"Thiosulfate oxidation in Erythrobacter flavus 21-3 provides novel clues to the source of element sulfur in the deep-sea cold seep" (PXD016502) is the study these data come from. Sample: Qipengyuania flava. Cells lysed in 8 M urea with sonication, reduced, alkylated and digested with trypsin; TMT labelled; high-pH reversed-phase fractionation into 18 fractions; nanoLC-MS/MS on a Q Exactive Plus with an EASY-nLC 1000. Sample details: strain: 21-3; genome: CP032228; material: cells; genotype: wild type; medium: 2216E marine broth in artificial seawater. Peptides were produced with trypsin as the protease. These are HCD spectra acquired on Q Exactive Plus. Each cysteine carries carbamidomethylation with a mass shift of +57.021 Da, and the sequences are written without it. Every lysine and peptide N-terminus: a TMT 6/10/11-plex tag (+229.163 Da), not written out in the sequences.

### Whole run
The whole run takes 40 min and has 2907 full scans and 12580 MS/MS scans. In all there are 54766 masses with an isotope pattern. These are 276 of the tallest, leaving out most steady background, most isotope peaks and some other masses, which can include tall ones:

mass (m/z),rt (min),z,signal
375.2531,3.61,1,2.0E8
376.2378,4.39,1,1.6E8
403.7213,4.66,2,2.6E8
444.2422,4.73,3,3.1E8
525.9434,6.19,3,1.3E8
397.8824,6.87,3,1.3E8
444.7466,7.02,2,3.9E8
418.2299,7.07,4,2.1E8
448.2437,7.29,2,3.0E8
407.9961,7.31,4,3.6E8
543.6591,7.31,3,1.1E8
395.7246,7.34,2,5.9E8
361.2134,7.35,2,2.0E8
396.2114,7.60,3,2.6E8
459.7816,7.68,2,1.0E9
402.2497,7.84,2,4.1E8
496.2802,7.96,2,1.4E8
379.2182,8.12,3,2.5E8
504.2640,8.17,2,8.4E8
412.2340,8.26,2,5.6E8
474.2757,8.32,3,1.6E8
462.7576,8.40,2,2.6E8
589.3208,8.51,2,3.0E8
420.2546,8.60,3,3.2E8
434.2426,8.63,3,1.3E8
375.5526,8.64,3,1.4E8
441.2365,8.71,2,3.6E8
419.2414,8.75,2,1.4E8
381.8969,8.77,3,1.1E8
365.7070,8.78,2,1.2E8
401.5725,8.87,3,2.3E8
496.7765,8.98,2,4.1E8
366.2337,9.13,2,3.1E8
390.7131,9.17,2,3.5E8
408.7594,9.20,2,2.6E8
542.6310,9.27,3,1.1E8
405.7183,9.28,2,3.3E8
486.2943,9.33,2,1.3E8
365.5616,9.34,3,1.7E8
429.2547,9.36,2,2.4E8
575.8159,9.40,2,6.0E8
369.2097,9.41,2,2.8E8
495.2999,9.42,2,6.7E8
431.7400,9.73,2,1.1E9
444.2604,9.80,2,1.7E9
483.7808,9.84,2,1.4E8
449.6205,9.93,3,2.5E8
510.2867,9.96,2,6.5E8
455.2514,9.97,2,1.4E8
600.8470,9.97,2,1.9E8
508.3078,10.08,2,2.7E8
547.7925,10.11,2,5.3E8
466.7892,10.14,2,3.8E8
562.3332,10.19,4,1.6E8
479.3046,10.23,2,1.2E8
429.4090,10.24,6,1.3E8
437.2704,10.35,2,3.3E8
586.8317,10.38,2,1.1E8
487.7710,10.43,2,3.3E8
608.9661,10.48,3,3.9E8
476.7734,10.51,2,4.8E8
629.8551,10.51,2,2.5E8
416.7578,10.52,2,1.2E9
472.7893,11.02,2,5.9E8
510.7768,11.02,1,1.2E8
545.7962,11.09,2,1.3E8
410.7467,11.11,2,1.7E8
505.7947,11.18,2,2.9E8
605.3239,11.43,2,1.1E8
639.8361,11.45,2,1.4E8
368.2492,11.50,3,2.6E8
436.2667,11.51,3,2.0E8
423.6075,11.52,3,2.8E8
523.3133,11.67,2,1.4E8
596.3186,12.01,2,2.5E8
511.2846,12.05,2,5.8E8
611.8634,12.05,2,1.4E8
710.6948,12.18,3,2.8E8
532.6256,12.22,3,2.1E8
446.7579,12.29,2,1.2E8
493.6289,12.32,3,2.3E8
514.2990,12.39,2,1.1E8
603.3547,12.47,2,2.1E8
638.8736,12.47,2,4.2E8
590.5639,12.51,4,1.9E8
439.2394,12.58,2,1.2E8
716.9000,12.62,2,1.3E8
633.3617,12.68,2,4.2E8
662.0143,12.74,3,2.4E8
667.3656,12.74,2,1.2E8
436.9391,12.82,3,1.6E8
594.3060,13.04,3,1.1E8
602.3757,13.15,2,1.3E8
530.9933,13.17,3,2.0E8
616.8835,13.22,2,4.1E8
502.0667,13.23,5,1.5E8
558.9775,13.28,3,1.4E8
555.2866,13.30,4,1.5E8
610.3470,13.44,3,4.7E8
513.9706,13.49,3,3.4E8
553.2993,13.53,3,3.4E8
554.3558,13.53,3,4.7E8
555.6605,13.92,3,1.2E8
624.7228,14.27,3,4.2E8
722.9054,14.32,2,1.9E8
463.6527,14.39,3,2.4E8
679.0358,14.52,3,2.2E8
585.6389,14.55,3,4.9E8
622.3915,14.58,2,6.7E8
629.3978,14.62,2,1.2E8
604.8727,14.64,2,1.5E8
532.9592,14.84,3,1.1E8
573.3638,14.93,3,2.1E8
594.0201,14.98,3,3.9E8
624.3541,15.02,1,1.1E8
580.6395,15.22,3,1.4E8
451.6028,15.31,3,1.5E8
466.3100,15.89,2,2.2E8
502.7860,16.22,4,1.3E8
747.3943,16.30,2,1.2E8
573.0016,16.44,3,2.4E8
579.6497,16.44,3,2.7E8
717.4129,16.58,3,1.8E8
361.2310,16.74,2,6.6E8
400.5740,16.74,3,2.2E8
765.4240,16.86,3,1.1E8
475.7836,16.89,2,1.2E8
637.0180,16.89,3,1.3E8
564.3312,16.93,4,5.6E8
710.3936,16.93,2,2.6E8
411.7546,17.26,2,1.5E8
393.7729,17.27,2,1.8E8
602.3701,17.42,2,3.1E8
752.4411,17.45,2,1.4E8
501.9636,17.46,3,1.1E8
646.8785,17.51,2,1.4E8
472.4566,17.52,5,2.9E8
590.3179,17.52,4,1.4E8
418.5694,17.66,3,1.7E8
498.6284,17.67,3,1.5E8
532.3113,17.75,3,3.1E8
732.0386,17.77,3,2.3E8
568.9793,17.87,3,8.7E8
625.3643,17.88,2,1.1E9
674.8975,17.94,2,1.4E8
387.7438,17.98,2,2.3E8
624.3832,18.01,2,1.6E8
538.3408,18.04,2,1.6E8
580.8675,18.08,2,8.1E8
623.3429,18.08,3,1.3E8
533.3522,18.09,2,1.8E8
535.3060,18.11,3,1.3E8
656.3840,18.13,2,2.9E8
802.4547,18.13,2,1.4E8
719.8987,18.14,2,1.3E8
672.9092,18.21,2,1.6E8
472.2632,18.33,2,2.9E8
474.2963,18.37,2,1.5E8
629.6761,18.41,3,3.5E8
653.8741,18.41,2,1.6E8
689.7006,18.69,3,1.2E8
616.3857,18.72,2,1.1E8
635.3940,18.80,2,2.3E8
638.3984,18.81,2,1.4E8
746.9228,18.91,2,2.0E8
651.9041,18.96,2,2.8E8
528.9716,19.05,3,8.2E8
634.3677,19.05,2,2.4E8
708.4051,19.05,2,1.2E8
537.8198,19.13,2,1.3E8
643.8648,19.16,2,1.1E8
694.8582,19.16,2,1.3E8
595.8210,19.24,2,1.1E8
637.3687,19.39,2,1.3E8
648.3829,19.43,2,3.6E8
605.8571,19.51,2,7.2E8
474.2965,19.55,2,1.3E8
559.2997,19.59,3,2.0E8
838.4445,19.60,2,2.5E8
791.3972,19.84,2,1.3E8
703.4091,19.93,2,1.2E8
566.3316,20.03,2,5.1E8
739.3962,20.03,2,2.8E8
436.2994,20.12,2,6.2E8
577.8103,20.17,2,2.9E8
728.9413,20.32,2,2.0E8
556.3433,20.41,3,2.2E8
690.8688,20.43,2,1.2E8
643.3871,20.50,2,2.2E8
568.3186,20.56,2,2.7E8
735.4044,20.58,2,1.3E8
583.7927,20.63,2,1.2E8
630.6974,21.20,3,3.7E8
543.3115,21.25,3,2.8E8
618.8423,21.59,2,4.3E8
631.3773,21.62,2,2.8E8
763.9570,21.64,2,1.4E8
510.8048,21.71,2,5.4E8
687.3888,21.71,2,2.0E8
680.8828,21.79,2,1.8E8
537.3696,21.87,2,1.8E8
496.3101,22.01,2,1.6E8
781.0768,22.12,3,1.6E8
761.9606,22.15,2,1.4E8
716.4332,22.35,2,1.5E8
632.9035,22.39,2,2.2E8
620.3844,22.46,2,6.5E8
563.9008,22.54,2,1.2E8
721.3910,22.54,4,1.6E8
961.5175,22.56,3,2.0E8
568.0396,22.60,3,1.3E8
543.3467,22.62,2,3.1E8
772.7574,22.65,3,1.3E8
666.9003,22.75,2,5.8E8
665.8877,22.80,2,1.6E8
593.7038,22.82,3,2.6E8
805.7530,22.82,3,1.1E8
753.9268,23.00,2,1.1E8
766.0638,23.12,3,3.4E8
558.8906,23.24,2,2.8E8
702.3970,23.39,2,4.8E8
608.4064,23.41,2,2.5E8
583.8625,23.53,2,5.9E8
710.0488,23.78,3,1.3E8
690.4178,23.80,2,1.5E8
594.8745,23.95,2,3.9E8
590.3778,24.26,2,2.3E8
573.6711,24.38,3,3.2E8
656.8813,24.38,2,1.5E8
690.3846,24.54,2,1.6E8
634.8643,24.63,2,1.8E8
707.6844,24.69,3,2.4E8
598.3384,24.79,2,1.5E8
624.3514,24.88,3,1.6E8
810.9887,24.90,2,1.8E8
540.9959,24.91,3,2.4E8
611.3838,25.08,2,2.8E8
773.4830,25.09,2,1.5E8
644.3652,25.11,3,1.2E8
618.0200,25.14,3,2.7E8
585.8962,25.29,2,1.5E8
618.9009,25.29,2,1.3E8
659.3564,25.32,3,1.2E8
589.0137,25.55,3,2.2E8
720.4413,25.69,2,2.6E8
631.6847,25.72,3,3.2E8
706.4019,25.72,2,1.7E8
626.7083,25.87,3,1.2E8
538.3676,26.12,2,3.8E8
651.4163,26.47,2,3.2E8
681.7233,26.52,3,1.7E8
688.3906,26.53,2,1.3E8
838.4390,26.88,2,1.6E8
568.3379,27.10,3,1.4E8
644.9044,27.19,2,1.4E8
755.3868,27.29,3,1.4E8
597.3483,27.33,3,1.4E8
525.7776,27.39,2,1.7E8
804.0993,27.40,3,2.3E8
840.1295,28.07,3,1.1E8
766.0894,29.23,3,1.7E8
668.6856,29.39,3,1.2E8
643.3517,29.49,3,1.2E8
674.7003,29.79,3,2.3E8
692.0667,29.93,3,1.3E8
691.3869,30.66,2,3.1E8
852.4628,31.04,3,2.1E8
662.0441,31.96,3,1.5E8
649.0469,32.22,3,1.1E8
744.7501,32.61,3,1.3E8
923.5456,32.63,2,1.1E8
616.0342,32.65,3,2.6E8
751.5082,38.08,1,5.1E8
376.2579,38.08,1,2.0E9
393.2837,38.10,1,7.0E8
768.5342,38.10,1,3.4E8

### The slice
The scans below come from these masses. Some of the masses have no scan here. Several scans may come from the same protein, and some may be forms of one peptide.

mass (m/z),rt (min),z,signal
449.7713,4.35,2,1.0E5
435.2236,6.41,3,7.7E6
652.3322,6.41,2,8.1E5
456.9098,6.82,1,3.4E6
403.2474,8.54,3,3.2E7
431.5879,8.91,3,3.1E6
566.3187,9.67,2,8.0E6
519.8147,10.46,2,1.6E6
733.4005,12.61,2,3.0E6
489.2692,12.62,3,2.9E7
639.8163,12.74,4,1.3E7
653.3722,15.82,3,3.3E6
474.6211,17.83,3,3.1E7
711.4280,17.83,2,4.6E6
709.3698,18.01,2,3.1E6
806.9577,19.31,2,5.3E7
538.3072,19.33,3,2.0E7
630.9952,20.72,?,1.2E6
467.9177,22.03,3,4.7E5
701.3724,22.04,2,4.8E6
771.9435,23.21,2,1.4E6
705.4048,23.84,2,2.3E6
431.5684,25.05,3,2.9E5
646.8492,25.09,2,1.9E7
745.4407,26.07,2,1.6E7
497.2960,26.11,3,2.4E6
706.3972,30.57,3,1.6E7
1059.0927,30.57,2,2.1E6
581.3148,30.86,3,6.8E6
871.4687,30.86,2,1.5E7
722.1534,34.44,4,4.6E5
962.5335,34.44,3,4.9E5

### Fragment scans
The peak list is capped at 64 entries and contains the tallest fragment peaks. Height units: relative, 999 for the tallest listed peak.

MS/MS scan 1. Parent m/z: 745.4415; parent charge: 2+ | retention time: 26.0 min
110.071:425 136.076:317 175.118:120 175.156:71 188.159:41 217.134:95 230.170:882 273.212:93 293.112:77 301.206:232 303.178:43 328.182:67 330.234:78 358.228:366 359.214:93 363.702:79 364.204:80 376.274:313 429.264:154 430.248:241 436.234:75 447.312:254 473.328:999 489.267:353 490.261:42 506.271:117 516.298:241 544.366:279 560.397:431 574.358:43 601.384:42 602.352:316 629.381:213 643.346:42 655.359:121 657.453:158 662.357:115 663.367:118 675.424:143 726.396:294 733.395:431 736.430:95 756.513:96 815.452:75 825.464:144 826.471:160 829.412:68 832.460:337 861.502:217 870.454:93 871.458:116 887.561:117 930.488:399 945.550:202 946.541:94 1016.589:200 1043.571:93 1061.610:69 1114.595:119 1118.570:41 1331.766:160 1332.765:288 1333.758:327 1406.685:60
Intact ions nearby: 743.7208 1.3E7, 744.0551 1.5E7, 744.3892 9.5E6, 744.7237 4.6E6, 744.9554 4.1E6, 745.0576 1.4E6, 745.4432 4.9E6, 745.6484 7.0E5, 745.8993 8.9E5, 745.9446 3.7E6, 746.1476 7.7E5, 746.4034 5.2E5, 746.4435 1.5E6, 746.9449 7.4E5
Explained peaks: 376.274 is y1+, 447.312 is y2+, 560.397 is y3+, 675.424 is y4+, 861.502 is y5+, 1061.610 is y7+, 301.206 is b1+, 429.264 is b2+, 516.298 is b3+, 629.381 is b4+, 815.452 is b5+, 930.488 is b6+, 1043.571 is b7+, 273.212 is a1+, 601.384 is a4+, 736.430 is precursor-H2O++, 230.170 is tag ion
Best candidate: AQSIWDIAK (very strong, 99%)
Protein: Cysteine--tRNA ligase (cysS, A0A5P6NFQ8, Qipengyuania flava)

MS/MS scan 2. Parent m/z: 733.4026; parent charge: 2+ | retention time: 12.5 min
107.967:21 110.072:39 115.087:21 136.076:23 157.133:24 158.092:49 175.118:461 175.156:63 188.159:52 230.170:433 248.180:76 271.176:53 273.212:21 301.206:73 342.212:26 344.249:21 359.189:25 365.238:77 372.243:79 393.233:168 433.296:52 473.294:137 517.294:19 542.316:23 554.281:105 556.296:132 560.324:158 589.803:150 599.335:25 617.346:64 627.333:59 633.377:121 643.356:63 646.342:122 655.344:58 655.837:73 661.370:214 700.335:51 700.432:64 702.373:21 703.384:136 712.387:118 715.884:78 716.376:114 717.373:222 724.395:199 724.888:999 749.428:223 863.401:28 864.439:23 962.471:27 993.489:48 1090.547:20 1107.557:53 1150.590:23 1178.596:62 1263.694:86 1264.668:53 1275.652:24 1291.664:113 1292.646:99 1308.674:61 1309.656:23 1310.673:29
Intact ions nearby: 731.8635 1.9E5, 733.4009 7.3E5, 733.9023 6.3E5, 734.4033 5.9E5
Explained peaks: 175.118 is y1+, 749.428 is y6+, 993.489 is y8+, 717.373 is b4+, 1107.557 is b7+, 554.281 is b7++, 1178.596 is b8+, 589.803 is b8++, 1291.664 is b9+, 646.342 is b9++, 158.092 is y1-NH3+, 271.176 is y2-NH3+, 342.212 is y3-NH3+, 700.335 is b4-NH3+, 863.401 is b5-NH3+, 962.471 is b6-NH3+, 1090.547 is b7-NH3+, 724.395 is precursor-H2O++, 724.888 is precursor-NH3++, 136.076 is imm. Y, 230.170 is tag ion
Best candidate: SREDYVQAIR (strong, 95%)
Protein: Glutamate--tRNA ligase (gltX, A0A5P6N7Q8, Qipengyuania flava)

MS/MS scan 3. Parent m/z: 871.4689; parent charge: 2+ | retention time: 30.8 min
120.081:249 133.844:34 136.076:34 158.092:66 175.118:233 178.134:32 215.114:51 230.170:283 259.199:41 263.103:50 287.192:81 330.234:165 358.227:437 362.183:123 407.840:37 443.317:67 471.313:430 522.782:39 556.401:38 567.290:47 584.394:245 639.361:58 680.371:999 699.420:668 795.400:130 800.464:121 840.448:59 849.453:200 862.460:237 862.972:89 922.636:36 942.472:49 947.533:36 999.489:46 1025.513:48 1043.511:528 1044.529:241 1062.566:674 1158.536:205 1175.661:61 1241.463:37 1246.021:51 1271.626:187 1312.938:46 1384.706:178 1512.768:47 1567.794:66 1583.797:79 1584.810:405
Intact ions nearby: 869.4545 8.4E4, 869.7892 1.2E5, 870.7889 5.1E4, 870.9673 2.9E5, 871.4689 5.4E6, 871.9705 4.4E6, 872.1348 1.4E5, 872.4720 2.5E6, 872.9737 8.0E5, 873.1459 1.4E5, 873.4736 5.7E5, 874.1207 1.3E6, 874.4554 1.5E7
Explained peaks: 175.118 is y1+, 567.290 is y5+, 680.371 is y6+, 795.400 is y7+, 942.472 is y8+, 1043.511 is y9+, 1158.536 is y10+, 1271.626 is y11+, 1384.706 is y12+, 287.192 is b1+, 358.227 is b2+, 471.313 is b3+, 584.394 is b4+, 699.420 is b5+, 800.464 is b6+, 947.533 is b7+, 1062.566 is b8+, 1175.661 is b9+, 1567.794 is b13+, 158.092 is y1-NH3+, 215.114 is y2-NH3+, 362.183 is y3-NH3+, 1025.513 is y9-H2O+, 259.199 is a1+, 330.234 is a2+, 443.317 is a3+, 556.401 is a4+, 862.460 is precursor-H2O++, 263.103 is internal FD, 120.081 is imm. F, 230.170 is tag ion
Best candidate: GALLDTFDLSTFGR (very strong, 99%)
Protein: Glutamate--tRNA ligase (gltX, A0A5P6N7Q8, Qipengyuania flava)

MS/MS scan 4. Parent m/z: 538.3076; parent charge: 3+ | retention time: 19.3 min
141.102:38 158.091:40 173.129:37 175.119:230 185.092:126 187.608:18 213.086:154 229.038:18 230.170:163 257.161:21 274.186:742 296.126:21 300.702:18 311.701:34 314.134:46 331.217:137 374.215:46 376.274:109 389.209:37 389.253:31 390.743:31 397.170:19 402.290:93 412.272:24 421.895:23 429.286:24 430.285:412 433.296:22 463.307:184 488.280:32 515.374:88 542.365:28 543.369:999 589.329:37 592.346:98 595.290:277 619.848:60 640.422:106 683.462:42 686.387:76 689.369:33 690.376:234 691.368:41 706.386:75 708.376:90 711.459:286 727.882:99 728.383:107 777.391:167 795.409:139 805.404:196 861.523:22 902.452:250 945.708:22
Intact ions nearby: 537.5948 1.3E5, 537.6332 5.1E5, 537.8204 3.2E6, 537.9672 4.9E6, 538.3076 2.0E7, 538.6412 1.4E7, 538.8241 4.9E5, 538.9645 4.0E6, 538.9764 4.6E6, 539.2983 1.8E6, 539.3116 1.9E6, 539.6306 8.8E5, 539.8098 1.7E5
Explained peaks: 175.119 is y1+, 274.186 is y2+, 389.209 is y3+, 488.280 is y4+, 589.329 is y5+, 690.376 is y6+, 805.404 is y7+, 902.452 is y8+, 331.217 is b1+, 430.285 is b2+, 543.369 is b3+, 640.422 is b4+, 711.459 is b5+, 158.091 is y1-NH3+, 257.161 is y2-NH3+, 412.272 is b2-H2O+, 402.290 is a2+, 515.374 is a3+, 683.462 is a5+, 185.092 is internal PD-CO, 213.086 is internal PD, 296.126 is internal PDT-H2O, 314.134 is internal PDT, 230.170 is tag ion
Best candidate: TVLPAPDTTVDVR (very strong, 99%)
Protein: Cobaltochelatase subunit CobS (cobS, A0A222EVW5, Qipengyuania flava)

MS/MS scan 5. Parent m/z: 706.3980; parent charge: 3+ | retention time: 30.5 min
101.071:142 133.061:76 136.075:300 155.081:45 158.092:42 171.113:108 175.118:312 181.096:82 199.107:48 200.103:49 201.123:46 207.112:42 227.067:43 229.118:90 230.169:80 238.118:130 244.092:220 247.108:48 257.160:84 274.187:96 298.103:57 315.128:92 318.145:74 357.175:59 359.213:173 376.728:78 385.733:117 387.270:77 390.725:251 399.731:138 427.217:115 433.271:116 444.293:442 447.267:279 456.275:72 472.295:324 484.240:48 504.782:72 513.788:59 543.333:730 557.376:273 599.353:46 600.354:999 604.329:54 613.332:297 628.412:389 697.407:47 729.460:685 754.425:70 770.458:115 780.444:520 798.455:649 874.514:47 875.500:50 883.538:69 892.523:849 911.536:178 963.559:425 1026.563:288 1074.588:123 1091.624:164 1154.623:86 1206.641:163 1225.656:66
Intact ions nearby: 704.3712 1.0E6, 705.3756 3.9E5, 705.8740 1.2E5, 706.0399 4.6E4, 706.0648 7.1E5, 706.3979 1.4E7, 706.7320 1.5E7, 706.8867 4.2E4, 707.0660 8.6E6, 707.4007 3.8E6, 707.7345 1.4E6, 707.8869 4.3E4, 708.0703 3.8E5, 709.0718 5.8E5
Explained peaks: 175.118 is y1+, 274.187 is y2+, 387.270 is y3+, 444.293 is y4+, 557.376 is y5+, 628.412 is y6+, 729.460 is y7+, 892.523 is y8+, 963.559 is y9+, 1091.624 is y10+, 1206.641 is y11+, 359.213 is b1+, 472.295 is b2+, 543.333 is b3+, 600.354 is b4+, 697.407 is b5+, 798.455 is b6+, 911.536 is b7+, 1026.563 is b8+, 1154.623 is b9+, 1225.656 is b10+, 158.092 is y1-NH3+, 257.160 is y2-NH3+, 874.514 is y8-H2O+, 875.500 is y8-NH3+, 1074.588 is y10-NH3+, 780.444 is b6-H2O+, 770.458 is a6+, 883.538 is a7+, 155.081 is internal GP, 171.113 is internal LG, 181.096 is internal PT-H2O, 199.107 is internal PT, 200.103 is internal QA, 201.123 is internal LD-CO, 229.118 is internal LD, 244.092 is internal DQ, 315.128 is internal DQA, 357.175 is internal LDQ, 427.217 is internal PTLD, 101.071 is imm. Q, 136.075 is imm. Y, 230.169 is tag ion
Best candidate: ELAGPTLDQAYTALGLVR (very strong, 99%)
Protein: Tryptophan--tRNA ligase (trpS, A0A5P6N9S1, Qipengyuania flava)

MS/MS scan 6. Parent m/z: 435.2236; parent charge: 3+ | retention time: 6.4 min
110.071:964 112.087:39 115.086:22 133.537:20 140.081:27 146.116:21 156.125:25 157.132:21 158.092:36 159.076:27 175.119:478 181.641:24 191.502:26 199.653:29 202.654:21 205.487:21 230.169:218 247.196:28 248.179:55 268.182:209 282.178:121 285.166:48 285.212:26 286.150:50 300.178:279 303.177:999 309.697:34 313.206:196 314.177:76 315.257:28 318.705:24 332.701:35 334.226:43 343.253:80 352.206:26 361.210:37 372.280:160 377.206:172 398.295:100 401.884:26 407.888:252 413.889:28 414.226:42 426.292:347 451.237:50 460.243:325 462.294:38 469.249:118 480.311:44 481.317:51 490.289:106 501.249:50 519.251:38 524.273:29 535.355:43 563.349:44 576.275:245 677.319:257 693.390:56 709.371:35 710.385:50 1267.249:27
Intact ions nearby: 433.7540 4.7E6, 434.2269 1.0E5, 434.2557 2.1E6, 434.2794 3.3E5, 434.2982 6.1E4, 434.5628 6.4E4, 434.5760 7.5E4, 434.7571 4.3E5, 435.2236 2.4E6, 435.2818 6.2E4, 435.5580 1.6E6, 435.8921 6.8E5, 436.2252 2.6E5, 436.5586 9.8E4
Explained peaks: 175.119 is y1+, 303.177 is y2+, 519.251 is y4+, 576.275 is y5+, 677.319 is y6+, 377.206 is b1+, 490.289 is b2+, 314.177 is b3++, 501.249 is b7++, 158.092 is y1-NH3+, 285.166 is y2-H2O+, 286.150 is y2-NH3+, 426.292 is b2-CH4SO+, 563.349 is b3-CH4SO+, 710.385 is b4-H2O+, 462.294 is a2+, 413.889 is precursor-CH4SO+++, 159.076 is internal TG, 110.071 is imm. H, 112.087 is imm. R-NH3, 230.169 is tag ion, 414.226 is precursor-CH4SO+++ 13C
Best candidate: M[Oxidation]IHTGTDQR (very strong, 99%)
Protein: Uncharacterized protein (EKJ_22630, A0A222EYG3, Qipengyuania flava)

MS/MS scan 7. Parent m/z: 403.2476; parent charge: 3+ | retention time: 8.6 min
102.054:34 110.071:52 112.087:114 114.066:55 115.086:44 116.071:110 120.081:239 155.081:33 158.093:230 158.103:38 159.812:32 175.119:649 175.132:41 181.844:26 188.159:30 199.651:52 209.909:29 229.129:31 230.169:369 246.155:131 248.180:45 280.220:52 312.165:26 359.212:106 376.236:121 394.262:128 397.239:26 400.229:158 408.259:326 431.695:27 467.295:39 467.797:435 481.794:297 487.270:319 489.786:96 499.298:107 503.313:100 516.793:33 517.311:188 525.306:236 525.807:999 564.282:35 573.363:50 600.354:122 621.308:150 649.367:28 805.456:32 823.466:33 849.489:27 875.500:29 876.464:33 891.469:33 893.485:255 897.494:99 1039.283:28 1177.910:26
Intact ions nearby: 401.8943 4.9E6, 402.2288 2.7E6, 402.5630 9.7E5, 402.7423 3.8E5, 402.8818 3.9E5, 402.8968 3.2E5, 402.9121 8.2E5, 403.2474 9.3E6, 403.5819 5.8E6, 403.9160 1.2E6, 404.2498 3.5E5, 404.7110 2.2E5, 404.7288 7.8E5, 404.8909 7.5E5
Explained peaks: 175.119 is y1+, 246.155 is y2+, 564.282 is y6+, 621.308 is y7+, 408.259 is b5++, 481.794 is b6++, 517.311 is b7++, 158.093 is y1-NH3+, 229.129 is y2-NH3+, 397.239 is precursor-H2O+++, 112.087 is imm. R-NH3, 120.081 is imm. F, 230.169 is tag ion
Best candidate: KGGGGFAR (moderate, 80%) or anything else (very weak, 20%)
Protein: Phenylalanine--tRNA ligase beta subunit (pheT, A0A5P6N890, Qipengyuania flava), if the peptide is right

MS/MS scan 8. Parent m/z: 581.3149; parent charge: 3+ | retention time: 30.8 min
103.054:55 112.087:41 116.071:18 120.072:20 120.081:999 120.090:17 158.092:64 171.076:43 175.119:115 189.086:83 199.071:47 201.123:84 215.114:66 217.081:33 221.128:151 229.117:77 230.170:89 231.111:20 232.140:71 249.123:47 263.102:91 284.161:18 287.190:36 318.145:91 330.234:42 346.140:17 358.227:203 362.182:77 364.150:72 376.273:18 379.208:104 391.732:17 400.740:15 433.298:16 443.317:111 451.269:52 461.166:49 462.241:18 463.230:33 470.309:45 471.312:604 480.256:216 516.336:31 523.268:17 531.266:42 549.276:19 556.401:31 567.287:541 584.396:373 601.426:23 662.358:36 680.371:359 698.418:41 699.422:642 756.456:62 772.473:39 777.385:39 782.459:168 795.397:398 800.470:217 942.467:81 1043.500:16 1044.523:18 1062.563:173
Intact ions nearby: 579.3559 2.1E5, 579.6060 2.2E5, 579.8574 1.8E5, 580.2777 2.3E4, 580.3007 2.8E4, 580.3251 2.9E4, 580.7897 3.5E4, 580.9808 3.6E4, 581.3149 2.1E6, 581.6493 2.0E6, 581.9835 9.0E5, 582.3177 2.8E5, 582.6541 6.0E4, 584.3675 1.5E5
Same neutral mass as scan 3, at another charge and at about the same time. Shared peaks include scan 3's b5+, b6+, b8+, y1+, y5+, y6+, y7+ and y8+.
Explained peaks: 175.119 is y1+, 232.140 is y2+, 379.208 is y3+, 480.256 is y4+, 567.287 is y5+, 680.371 is y6+, 795.397 is y7+, 942.467 is y8+, 287.190 is b1+, 358.227 is b2+, 471.312 is b3+, 584.396 is b4+, 699.422 is b5+, 800.470 is b6+, 1062.563 is b8+, 158.092 is y1-NH3+, 215.114 is y2-NH3+, 362.182 is y3-NH3+, 462.241 is y4-H2O+, 463.230 is y4-NH3+, 549.276 is y5-H2O+, 662.358 is y6-H2O+, 777.385 is y7-H2O+, 782.459 is b6-H2O+, 330.234 is a2+, 443.317 is a3+, 556.401 is a4+, 772.473 is a6+, 171.076 is internal ST-H2O, 189.086 is internal ST, 199.071 is internal DT-H2O, 201.123 is internal LS, 217.081 is internal DT, 221.128 is internal TF-CO, 229.117 is internal LD, 231.111 is internal TF-H2O, 249.123 is internal TF, 263.102 is internal FD, 346.140 is internal DTF-H2O, 364.150 is internal DTF, 112.087 is imm. R-NH3, 120.081 is imm. F, 230.170 is tag ion
Best candidate: GALLDTFDLSTFGR (very strong, 99%)
Protein: Glutamate--tRNA ligase (gltX, A0A5P6N7Q8, Qipengyuania flava)

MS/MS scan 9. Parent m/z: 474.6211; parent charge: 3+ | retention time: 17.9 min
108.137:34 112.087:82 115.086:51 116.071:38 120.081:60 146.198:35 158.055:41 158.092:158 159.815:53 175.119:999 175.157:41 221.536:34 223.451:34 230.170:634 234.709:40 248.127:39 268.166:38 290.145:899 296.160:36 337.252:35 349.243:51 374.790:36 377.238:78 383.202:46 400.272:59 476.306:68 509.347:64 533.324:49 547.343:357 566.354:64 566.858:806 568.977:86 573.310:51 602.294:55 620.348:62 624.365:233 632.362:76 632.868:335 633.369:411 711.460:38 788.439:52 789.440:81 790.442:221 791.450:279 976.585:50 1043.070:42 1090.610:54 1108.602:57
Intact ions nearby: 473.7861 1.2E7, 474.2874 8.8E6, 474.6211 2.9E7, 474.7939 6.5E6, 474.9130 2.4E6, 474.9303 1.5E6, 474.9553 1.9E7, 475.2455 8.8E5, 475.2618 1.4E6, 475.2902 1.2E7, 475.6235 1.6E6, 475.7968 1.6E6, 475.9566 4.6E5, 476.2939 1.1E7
Explained peaks: 175.119 is y1+, 290.145 is y2+, 377.238 is b1+, 476.306 is b2+, 547.343 is b3+, 509.347 is b5++, 566.858 is b6++, 158.092 is y1-NH3+, 349.243 is a1+, 112.087 is imm. R-NH3, 120.081 is imm. F, 230.170 is tag ion
Best candidate: FVALKDDR (very strong, 99%)
Protein: Tryptophan--tRNA ligase (trpS, A0A5P6N9S1, Qipengyuania flava)

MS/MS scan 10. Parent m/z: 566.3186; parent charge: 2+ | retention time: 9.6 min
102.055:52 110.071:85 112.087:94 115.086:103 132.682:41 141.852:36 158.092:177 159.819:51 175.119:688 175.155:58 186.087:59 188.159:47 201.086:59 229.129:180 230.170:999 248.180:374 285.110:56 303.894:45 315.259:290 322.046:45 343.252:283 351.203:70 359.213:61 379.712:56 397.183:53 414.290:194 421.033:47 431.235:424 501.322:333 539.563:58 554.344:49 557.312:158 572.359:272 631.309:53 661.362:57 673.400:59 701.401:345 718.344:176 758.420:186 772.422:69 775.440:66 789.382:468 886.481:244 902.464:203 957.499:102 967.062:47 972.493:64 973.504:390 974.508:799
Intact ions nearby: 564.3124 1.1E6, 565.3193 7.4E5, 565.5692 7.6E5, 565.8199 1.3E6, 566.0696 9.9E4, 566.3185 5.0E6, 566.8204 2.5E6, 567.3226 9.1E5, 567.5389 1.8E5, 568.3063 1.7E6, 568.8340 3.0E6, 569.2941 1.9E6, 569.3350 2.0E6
Explained peaks: 175.119 is y1+, 431.235 is y4+, 631.309 is y6+, 718.344 is y7+, 789.382 is y8+, 343.252 is b1+, 414.290 is b2+, 501.322 is b3+, 572.359 is b4+, 701.401 is b5+, 758.420 is b6+, 886.481 is b7+, 158.092 is y1-NH3+, 229.129 is y2-NH3+, 554.344 is b4-H2O+, 315.259 is a1+, 557.312 is precursor-H2O++, 186.087 is internal GQ, 201.086 is internal AE, 102.055 is imm. E, 112.087 is imm. R-NH3, 230.170 is tag ion
Best candidate: LASAEGQAR (very strong, 99%)
Protein: N-acetylmuramoyl-L-alanine amidase (D0Y83_11535, A0A3T1CJ44, Qipengyuania flava)

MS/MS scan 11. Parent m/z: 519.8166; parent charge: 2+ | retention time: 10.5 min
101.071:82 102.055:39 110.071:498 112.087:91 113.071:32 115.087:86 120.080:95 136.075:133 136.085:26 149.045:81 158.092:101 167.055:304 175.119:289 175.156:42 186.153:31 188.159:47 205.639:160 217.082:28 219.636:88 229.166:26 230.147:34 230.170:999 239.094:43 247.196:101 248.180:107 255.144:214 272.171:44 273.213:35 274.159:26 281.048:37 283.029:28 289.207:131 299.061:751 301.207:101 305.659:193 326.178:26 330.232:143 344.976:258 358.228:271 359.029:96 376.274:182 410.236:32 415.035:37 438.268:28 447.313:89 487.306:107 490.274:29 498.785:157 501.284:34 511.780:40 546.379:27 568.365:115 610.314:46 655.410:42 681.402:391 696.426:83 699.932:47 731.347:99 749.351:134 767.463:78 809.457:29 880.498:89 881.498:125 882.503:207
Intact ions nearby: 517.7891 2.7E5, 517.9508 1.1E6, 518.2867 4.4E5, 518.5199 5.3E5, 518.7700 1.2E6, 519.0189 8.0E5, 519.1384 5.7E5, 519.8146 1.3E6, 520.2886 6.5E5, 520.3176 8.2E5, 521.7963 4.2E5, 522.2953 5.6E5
Explained peaks: 175.119 is y1+, 272.171 is y2+, 681.402 is y6+, 358.228 is b1+, 568.365 is b3+, 696.426 is b4+, 767.463 is b5+, 158.092 is y1-NH3+, 255.144 is y2-NH3+, 326.178 is y3-NH3+, 330.232 is a1+, 101.071 is imm. Q, 112.087 is imm. R-NH3, 230.170 is tag ion
Best candidate: QPLQAPR (very strong, 99%)
Protein: LysM peptidoglycan-binding domain-containing protein (D0Y83_00215, A0A5P6N7H6, Qipengyuania flava)

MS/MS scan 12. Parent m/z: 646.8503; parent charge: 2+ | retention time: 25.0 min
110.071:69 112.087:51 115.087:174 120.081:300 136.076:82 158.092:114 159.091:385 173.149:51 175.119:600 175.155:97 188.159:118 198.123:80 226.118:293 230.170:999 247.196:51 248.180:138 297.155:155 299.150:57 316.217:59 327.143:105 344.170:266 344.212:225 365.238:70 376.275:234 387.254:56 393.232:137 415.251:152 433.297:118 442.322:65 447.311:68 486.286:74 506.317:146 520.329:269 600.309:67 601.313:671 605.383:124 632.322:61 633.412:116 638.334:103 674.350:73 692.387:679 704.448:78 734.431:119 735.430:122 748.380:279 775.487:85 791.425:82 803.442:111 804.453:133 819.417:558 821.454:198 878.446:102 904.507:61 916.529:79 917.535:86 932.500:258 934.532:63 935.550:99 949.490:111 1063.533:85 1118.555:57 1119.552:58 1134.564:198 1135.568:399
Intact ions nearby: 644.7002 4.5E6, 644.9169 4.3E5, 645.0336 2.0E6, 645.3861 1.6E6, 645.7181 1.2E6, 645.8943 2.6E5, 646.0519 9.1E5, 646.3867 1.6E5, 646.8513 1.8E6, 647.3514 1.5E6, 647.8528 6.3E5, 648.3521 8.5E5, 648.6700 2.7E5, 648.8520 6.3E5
Explained peaks: 175.119 is y1+, 692.387 is y5+, 878.446 is y7+, 949.490 is y8+, 344.212 is b1+, 415.251 is b2+, 486.286 is b3+, 601.313 is b4+, 748.380 is b5+, 819.417 is b6+, 932.500 is b7+, 158.092 is y1-NH3+, 344.170 is y2-NH3+, 316.217 is a1+, 387.254 is a2+, 791.425 is a6+, 904.507 is a7+, 638.334 is precursor-NH3++, 112.087 is imm. R-NH3, 120.081 is imm. F, 159.091 is imm. W, 230.170 is tag ion
Best candidate: NAADFAIWR (very strong, 99%)
Protein: Cysteine--tRNA ligase (cysS, A0A5P6NFQ8, Qipengyuania flava)

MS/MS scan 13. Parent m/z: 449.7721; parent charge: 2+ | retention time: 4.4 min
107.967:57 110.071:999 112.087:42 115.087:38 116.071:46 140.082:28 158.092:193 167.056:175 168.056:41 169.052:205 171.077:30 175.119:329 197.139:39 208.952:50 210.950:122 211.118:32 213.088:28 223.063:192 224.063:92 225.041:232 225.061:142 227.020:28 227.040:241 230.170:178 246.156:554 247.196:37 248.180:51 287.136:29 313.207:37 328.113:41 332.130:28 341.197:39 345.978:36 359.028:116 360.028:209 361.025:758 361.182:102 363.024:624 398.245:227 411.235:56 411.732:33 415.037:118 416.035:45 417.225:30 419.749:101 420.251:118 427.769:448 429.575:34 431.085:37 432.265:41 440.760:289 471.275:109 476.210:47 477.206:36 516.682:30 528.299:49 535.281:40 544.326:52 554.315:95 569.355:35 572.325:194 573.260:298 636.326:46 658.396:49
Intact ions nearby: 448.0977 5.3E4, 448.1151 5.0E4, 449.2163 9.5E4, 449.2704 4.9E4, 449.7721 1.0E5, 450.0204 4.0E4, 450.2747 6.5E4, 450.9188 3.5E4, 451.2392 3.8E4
Explained peaks: -
Best candidate: no peptide assigned

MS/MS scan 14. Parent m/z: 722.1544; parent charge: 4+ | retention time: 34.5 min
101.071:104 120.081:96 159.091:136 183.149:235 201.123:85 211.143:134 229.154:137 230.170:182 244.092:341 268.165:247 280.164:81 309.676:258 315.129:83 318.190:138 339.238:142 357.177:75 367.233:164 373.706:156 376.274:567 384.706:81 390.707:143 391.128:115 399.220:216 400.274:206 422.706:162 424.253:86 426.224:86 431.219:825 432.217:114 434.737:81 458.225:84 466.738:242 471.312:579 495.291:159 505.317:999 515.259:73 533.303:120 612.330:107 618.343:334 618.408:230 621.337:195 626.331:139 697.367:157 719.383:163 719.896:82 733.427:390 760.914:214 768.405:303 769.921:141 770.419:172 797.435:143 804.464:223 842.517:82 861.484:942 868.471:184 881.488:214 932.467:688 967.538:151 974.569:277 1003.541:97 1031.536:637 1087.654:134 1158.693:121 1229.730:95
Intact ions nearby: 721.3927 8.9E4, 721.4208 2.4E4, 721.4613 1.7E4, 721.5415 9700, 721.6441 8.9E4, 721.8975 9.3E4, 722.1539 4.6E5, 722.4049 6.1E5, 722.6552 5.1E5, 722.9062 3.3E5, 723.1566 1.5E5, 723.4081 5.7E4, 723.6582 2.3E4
Explained peaks: 376.274 is y1+, 505.317 is y2+, 733.427 is y4+, 804.464 is y5+, 861.484 is y6+, 974.569 is y7+, 1087.654 is y8+, 1158.693 is y9+, 1229.730 is y10+, 400.274 is b2+, 471.312 is b3+, 618.343 is b4+, 932.467 is b7+, 1031.536 is b8+, 797.435 is b6-CH4SO+, 868.471 is b7-CH4SO+, 967.538 is b8-CH4SO+, 1003.541 is a8+, 183.149 is internal PI-CO, 211.143 is internal PI, 244.092 is internal QD, 268.165 is internal AVP, 315.129 is internal QDA, 357.177 is internal LGAD, 367.233 is internal VPIG, 391.128 is internal M[Oxidation]QD, 424.253 is internal PIGVG, 495.291 is internal PIGVGA, 101.071 is imm. Q, 230.170 is tag ion
Best candidate: GIAM[Oxidation]QDAVPIGVGAMAALLGADIEK (very strong, 99%)
Protein: Malonyl CoA-acyl carrier protein transacylase (EKJ_19440, A0A3T1CJE3, Qipengyuania flava)

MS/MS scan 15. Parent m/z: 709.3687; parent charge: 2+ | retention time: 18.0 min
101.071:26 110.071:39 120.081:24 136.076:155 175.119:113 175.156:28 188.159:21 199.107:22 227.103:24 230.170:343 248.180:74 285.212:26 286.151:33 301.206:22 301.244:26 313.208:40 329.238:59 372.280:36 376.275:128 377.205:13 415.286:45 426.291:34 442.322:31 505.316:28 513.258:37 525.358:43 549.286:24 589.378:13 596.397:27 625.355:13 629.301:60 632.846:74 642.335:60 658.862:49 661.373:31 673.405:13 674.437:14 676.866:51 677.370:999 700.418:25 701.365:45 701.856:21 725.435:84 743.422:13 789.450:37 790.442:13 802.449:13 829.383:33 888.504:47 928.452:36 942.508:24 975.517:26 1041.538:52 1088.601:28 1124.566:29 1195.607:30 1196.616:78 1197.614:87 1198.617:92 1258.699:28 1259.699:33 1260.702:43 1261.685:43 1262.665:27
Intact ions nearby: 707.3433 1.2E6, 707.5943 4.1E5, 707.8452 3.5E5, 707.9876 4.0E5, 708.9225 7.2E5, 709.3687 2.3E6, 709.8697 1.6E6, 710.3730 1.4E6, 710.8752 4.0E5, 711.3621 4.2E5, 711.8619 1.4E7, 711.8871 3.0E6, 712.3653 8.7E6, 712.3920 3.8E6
Explained peaks: 175.119 is y1+, 629.301 is y4+, 829.383 is y6+, 928.452 is y7+, 1041.538 is y8+, 377.205 is b1+, 286.151 is y2-NH3+, 426.291 is b2-CH4SO+, 525.358 is b3-CH4SO+, 596.397 is b4-CH4SO+, 725.435 is b5-CH4SO+, 888.504 is b6-CH4SO+, 677.370 is precursor-CH4SO++, 101.071 is imm. Q, 136.076 is imm. Y, 230.170 is tag ion
Best candidate: M[Oxidation]LVAEYYQR (strong, 90%)
Protein: Cobaltochelatase subunit CobS (cobS, A0A222EVW5, Qipengyuania flava)

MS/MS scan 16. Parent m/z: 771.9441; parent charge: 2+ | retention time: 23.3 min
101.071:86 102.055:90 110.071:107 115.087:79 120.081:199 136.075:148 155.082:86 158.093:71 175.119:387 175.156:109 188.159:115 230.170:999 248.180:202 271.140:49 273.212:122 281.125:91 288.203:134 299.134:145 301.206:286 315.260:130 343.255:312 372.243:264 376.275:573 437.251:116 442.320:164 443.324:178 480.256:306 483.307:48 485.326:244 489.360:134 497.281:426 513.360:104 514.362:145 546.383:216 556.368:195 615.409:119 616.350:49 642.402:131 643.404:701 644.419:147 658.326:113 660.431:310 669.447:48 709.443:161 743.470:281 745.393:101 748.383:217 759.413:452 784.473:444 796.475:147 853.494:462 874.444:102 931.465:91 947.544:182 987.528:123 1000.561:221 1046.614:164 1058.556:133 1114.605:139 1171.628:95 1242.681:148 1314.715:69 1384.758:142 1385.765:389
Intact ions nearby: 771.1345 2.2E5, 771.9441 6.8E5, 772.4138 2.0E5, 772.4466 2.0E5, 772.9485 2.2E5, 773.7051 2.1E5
Explained peaks: 175.119 is y1+, 497.281 is y5+, 759.413 is y7+, 874.444 is y8+, 987.528 is y9+, 1058.556 is y10+, 1171.628 is y11+, 1242.681 is y12+, 301.206 is b1+, 372.243 is b2+, 485.326 is b3+, 556.368 is b4+, 669.447 is b5+, 784.473 is b6+, 947.544 is b7+, 1046.614 is b8+, 158.093 is y1-NH3+, 480.256 is y5-NH3+, 273.212 is a1+, 136.075 is imm. Y, 230.170 is tag ion
Best candidate: AALALDYVPPGAR (very strong, 99%)
Protein: Prolyl 4-hydroxylase alpha subunit Fe(2+) 2OG dioxygenase domain-containing protein (D0Y83_10745, A0A5P6NCA1, Qipengyuania flava)

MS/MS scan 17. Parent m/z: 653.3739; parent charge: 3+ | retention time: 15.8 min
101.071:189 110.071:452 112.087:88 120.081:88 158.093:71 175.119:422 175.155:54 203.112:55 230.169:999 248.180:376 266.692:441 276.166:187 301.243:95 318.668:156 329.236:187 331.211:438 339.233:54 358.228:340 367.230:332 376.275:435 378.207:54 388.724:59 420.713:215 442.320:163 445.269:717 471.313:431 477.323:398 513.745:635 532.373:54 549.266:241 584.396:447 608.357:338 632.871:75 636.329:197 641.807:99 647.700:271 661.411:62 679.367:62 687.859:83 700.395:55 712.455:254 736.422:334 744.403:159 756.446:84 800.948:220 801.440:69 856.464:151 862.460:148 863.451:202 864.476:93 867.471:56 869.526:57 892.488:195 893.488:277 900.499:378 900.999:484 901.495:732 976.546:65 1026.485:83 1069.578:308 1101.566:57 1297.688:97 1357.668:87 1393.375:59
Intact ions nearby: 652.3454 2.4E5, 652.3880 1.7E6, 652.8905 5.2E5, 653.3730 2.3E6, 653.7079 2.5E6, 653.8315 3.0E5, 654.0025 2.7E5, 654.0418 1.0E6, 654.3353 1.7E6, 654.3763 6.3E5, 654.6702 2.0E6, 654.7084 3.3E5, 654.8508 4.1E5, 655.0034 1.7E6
Explained peaks: 175.119 is y1+, 532.373 is y2+, 266.692 is y2++, 661.411 is y3+, 331.211 is y3++, 388.724 is y4++, 445.269 is y5++, 687.859 is y9++, 744.403 is y10++, 800.948 is y11++, 358.228 is b1+, 471.313 is b2+, 584.396 is b3+, 712.455 is b4+, 1069.578 is b7+, 1297.688 is b9+, 892.488 is b11++, 158.093 is y1-NH3+, 1101.566 is y7-NH3+, 1357.668 is y9-NH3+, 647.700 is precursor-NH3+++, 101.071 is imm. Q, 112.087 is imm. R-NH3, 230.169 is tag ion
Best candidate: QLIQQNDLDEKR (very strong, 99%)
Protein: DNA 3'-5' helicase (D0Y83_12360, A0A5P6NDC2, Qipengyuania flava)
Likely also present: HPGDFGADAQGAMTK (3+), giving 376.275 is y1+, 477.323 is y2+, 636.329 is b4+, 736.422 is y5+, 864.476 is y6+, 1026.485 is b8+

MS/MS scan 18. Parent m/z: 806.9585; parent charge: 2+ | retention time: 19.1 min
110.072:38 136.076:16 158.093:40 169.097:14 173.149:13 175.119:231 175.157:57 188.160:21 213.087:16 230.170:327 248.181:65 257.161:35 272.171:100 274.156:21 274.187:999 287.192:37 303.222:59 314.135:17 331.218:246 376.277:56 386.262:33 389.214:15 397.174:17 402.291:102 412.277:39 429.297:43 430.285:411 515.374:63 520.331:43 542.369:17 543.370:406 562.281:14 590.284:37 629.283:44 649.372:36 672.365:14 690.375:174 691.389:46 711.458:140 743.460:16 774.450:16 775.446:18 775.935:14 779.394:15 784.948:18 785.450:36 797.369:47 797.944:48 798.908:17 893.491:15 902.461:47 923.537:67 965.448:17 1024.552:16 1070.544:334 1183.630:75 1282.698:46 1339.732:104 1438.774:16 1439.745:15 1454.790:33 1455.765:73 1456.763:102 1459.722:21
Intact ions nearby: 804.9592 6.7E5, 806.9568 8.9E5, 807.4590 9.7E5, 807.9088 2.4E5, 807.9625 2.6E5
Same neutral mass as scan 4, at another charge and at about the same time. Recurring here: that scan's b2+, b3+, b5+, y1+, y2+, y3+, y6+ and y8+.
Explained peaks: 175.119 is y1+, 274.187 is y2+, 389.214 is y3+, 690.375 is y6+, 902.461 is y8+, 1070.544 is y10+, 1183.630 is y11+, 1282.698 is y12+, 331.218 is b1+, 430.285 is b2+, 543.370 is b3+, 711.458 is b5+, 923.537 is b7+, 1339.732 is b11+, 158.093 is y1-NH3+, 257.161 is y2-NH3+, 672.365 is y6-H2O+, 412.277 is b2-H2O+, 303.222 is a1+, 402.291 is a2+, 515.374 is a3+, 169.097 is internal PA, 213.087 is internal PD, 314.135 is internal PDT, 230.170 is tag ion
Best candidate: TVLPAPDTTVDVR (very strong, 99%)
Protein: Cobaltochelatase subunit CobS (cobS, A0A222EVW5, Qipengyuania flava)

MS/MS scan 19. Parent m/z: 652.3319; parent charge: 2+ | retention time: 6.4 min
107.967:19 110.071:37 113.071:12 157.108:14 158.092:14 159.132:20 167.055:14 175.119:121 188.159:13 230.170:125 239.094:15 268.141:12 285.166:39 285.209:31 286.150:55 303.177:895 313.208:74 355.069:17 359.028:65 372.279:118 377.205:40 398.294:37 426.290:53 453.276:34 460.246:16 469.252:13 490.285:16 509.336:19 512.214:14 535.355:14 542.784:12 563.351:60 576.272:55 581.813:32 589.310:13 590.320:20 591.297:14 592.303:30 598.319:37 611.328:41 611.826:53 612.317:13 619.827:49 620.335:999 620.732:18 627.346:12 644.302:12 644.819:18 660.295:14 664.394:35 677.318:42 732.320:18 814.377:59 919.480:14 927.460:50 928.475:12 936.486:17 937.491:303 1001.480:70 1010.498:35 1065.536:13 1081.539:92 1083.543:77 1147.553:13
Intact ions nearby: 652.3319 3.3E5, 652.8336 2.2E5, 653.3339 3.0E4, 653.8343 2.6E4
The same neutral mass as scan 6, in a different charge state and at about the same time. The peaks in common include scan 6's b1+, b2+, y1+, y2+, y5+ and y6+.
Explained peaks: 175.119 is y1+, 303.177 is y2+, 576.272 is y5+, 677.318 is y6+, 814.377 is y7+, 927.460 is y8+, 377.205 is b1+, 490.285 is b2+, 627.346 is b3+, 1001.480 is b7+, 157.108 is y1-H2O+, 158.092 is y1-NH3+, 285.166 is y2-H2O+, 286.150 is y2-NH3+, 660.295 is y6-NH3+, 426.290 is b2-CH4SO+, 563.351 is b3-CH4SO+, 664.394 is b4-CH4SO+, 937.491 is b7-CH4SO+, 620.335 is precursor-CH4SO++, 110.071 is imm. H, 230.170 is tag ion
Best candidate: M[Oxidation]IHTGTDQR (very strong, 99%)
Protein: Uncharacterized protein (EKJ_22630, A0A222EYG3, Qipengyuania flava)

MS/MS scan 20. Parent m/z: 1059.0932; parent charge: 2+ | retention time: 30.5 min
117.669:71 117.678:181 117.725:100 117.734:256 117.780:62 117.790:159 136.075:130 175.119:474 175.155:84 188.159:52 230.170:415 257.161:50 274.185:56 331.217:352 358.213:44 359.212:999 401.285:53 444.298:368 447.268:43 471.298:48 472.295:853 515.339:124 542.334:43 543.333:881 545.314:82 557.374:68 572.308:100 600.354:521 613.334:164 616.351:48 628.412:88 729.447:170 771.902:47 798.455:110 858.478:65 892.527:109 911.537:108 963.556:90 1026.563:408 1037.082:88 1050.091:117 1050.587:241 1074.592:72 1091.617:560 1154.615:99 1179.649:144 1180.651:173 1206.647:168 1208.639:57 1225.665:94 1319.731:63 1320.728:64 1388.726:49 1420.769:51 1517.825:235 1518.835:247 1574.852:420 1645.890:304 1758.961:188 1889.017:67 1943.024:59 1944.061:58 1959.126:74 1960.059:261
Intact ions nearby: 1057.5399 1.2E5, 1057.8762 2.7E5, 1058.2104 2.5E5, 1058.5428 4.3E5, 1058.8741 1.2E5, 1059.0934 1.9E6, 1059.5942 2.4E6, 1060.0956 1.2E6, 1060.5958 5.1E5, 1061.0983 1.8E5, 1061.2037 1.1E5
Same neutral mass as scan 5, at another charge and at about the same time. Recurring here: that scan's y2+, y4+, y5+, y6+, y8+, y9+, y10+ and y11+.
Explained peaks: 175.119 is y1+, 274.185 is y2+, 444.298 is y4+, 557.374 is y5+, 628.412 is y6+, 892.527 is y8+, 963.556 is y9+, 1091.617 is y10+, 1206.647 is y11+, 1319.731 is y12+, 1420.769 is y13+, 1517.825 is y14+, 1574.852 is y15+, 1645.890 is y16+, 1758.961 is y17+, 359.212 is b1+, 472.295 is b2+, 543.333 is b3+, 600.354 is b4+, 798.455 is b6+, 911.537 is b7+, 1026.563 is b8+, 1154.615 is b9+, 1225.665 is b10+, 1388.726 is b11+, 257.161 is y2-NH3+, 1074.592 is y10-NH3+, 1208.639 is b10-NH3+, 331.217 is a1+, 515.339 is a3+, 1050.091 is precursor-H2O++, 1050.587 is precursor-NH3++, 136.075 is imm. Y, 230.170 is tag ion, 1320.728 is y12+ 13C, 1518.835 is y14+ 13C
Best candidate: ELAGPTLDQAYTALGLVR (very strong, 99%)
Protein: Tryptophan--tRNA ligase (trpS, A0A5P6N9S1, Qipengyuania flava)
Likely also present: TVDAIENCDGYDALLLPGGQINPDILR (3+), giving 401.285 is y3+, 545.314 is b3+, 616.351 is b4+, 858.478 is b6+, 1179.649 is y11+

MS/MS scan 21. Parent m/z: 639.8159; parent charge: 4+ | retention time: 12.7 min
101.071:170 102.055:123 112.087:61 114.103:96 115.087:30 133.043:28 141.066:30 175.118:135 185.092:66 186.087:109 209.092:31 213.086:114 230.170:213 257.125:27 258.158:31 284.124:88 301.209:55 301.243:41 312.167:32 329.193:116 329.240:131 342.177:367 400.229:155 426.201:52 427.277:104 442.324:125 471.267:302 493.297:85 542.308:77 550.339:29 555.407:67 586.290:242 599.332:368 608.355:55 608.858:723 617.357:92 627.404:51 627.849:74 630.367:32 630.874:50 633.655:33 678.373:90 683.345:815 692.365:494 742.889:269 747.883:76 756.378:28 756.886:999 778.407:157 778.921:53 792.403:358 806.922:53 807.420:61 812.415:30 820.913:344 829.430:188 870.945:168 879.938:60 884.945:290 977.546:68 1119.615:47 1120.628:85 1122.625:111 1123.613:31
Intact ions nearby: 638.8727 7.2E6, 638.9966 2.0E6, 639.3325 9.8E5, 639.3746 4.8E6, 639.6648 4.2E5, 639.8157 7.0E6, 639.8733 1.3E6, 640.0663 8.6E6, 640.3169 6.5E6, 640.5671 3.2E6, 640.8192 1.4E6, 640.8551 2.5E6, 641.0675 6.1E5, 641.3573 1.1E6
Explained peaks: -
Best candidate: unassigned

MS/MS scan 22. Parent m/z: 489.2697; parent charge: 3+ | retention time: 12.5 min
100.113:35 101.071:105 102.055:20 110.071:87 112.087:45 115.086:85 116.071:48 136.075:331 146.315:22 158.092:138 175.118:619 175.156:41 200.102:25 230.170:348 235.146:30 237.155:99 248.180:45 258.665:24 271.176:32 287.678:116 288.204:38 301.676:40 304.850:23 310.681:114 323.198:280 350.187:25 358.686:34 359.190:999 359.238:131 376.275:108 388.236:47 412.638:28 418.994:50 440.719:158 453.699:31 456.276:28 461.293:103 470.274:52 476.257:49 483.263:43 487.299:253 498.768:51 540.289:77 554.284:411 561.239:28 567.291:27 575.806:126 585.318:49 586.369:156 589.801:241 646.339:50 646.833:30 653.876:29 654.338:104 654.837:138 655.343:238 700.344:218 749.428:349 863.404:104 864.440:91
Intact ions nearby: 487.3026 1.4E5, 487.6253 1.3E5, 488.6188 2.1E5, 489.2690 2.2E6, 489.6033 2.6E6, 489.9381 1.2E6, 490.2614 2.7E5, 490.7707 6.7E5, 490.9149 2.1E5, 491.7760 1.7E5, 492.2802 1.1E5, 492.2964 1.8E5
The same neutral mass as scan 2, in a different charge state and at about the same time. Recurring here: scan 2's b7++, b8++, b9++, y1+ and y6+.
Explained peaks: 175.118 is y1+, 288.204 is y2+, 359.238 is y3+, 487.299 is y4+, 586.369 is y5+, 749.428 is y6+, 237.155 is b2++, 301.676 is b3++, 359.190 is b4++, 440.719 is b5++, 554.284 is b7++, 589.801 is b8++, 646.339 is b9++, 158.092 is y1-NH3+, 271.176 is y2-NH3+, 470.274 is y4-NH3+, 456.276 is b2-NH3+, 585.318 is b3-NH3+, 700.344 is b4-NH3+, 350.187 is b4-H2O++, 863.404 is b5-NH3+, 483.263 is precursor-H2O+++, 200.102 is internal QA, 101.071 is imm. Q, 102.055 is imm. E, 112.087 is imm. R-NH3, 136.075 is imm. Y, 230.170 is tag ion
Best candidate: SREDYVQAIR (very strong, 99%)
Protein: Glutamate--tRNA ligase (gltX, A0A5P6N7Q8, Qipengyuania flava)

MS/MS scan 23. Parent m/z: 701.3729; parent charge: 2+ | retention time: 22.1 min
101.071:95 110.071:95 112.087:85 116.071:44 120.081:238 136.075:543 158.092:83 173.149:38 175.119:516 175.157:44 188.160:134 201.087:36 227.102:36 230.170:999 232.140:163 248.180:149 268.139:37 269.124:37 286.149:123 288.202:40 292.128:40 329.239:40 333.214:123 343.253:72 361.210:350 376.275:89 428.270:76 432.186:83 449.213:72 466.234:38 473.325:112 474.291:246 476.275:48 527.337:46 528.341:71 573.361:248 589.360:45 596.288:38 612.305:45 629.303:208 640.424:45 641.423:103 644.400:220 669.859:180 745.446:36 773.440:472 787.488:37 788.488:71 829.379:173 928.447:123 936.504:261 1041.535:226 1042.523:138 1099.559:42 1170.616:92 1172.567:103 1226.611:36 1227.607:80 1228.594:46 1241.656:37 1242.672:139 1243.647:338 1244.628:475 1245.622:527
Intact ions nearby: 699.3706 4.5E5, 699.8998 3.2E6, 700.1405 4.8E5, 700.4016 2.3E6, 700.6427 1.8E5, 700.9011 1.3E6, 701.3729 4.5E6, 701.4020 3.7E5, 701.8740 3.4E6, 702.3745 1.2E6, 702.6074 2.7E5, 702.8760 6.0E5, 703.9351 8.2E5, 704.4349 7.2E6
Compared with scan 15, this peptide measures about 15.99 Da lighter. Shared peaks include scan 15's y1+, y4+, y6+, y7+ and y8+. Moved by the same mass: that scan's b1+ to 361.210.
Explained peaks: 175.119 is y1+, 466.234 is y3+, 629.303 is y4+, 829.379 is y6+, 928.447 is y7+, 1041.535 is y8+, 361.210 is b1+, 474.291 is b2+, 573.361 is b3+, 644.400 is b4+, 773.440 is b5+, 936.504 is b6+, 1099.559 is b7+, 1227.607 is b8+, 158.092 is y1-NH3+, 286.149 is y2-NH3+, 449.213 is y3-NH3+, 333.214 is a1+, 745.446 is a5+, 201.087 is internal AE, 292.128 is internal YQ, 101.071 is imm. Q, 112.087 is imm. R-NH3, 136.075 is imm. Y, 230.170 is tag ion
Best candidate: MLVAEYYQR (very strong, 99%)
Protein: Cobaltochelatase subunit CobS (cobS, A0A222EVW5, Qipengyuania flava)
Likely also present: PTVIFPGPEGR (2+), giving 232.140 is y2+, 428.270 is b2+, 527.337 is b3+, 612.305 is y6+, 640.424 is b4+, 787.488 is b5+

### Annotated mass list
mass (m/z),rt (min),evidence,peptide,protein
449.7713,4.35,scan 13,unknown,-
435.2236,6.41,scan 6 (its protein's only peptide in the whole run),M[Oxidation]IHTGTDQR,Uncharacterized protein (A0A222EYG3) (rests on one peptide)
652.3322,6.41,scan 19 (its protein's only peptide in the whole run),M[Oxidation]IHTGTDQR,Uncharacterized protein (A0A222EYG3) (rests on one peptide)
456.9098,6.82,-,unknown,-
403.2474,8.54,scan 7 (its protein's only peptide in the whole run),KGGGGFAR (uncertain),"pheT, if the peptide is right (rests on one peptide)"
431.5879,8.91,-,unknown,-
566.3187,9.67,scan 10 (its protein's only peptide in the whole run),LASAEGQAR,N-acetylmuramoyl-L-alanine amidase (A0A3T1CJ44) (rests on one peptide)
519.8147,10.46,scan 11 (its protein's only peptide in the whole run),QPLQAPR,LysM peptidoglycan-binding domain-containing protein (A0A5P6N7H6) (rests on one peptide)
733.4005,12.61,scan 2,SREDYVQAIR,gltX
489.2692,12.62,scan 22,SREDYVQAIR,gltX
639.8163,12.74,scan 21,unknown,-
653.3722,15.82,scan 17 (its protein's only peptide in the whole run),QLIQQNDLDEKR,DNA 3'-5' helicase (A0A5P6NDC2) (rests on one peptide)
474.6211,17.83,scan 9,FVALKDDR,trpS
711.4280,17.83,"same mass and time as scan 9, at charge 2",FVALKDDR,trpS
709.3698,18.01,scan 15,M[Oxidation]LVAEYYQR,cobS
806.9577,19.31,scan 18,TVLPAPDTTVDVR,cobS
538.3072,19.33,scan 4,TVLPAPDTTVDVR,cobS
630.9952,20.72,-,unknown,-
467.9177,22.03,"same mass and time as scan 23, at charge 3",MLVAEYYQR,cobS
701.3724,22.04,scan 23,MLVAEYYQR,cobS
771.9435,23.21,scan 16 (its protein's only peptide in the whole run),AALALDYVPPGAR,Prolyl 4-hydroxylase alpha subunit Fe(2+) 2OG dioxygenase domain-containing protein (A0A5P6NCA1) (rests on one peptide)
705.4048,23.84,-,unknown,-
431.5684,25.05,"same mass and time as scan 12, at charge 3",NAADFAIWR,cysS
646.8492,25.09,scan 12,NAADFAIWR,cysS
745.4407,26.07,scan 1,AQSIWDIAK,cysS
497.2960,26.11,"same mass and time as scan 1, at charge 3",AQSIWDIAK,cysS
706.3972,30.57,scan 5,ELAGPTLDQAYTALGLVR,trpS
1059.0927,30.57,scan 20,ELAGPTLDQAYTALGLVR,trpS
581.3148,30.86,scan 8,GALLDTFDLSTFGR,gltX
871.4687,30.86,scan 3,GALLDTFDLSTFGR,gltX
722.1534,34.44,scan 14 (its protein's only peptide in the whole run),GIAM[Oxidation]QDAVPIGVGAMAALLGADIEK,Malonyl CoA-acyl carrier protein transacylase (A0A3T1CJE3) (rests on one peptide)
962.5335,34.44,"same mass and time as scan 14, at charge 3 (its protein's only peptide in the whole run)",GIAM[Oxidation]QDAVPIGVGAMAALLGADIEK,Malonyl CoA-acyl carrier protein transacylase (A0A3T1CJE3) (rests on one peptide)

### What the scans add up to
- Scans 1 and 12: 2 peptides of Cysteine--tRNA ligase (cysS, A0A5P6NFQ8, Qipengyuania flava). These scans cover residues 96-104 and 187-195 of its 481 residues.
- Scans 2, 3, 8 and 22: 2 peptides of Glutamate--tRNA ligase (gltX, A0A5P6N7Q8, Qipengyuania flava). These scans cover residues 49-58 and 289-302 of its 449 residues.
- Scans 4, 15, 18 and 23: 2 peptides of Cobaltochelatase subunit CobS (cobS, A0A222EVW5, Qipengyuania flava). These scans cover residues 15-27 and 308-316 of its 331 residues.
- Scans 5, 9 and 20: 2 peptides of Tryptophan--tRNA ligase (trpS, A0A5P6N9S1, Qipengyuania flava). These scans cover residues 298-305 and 321-338 of its 338 residues.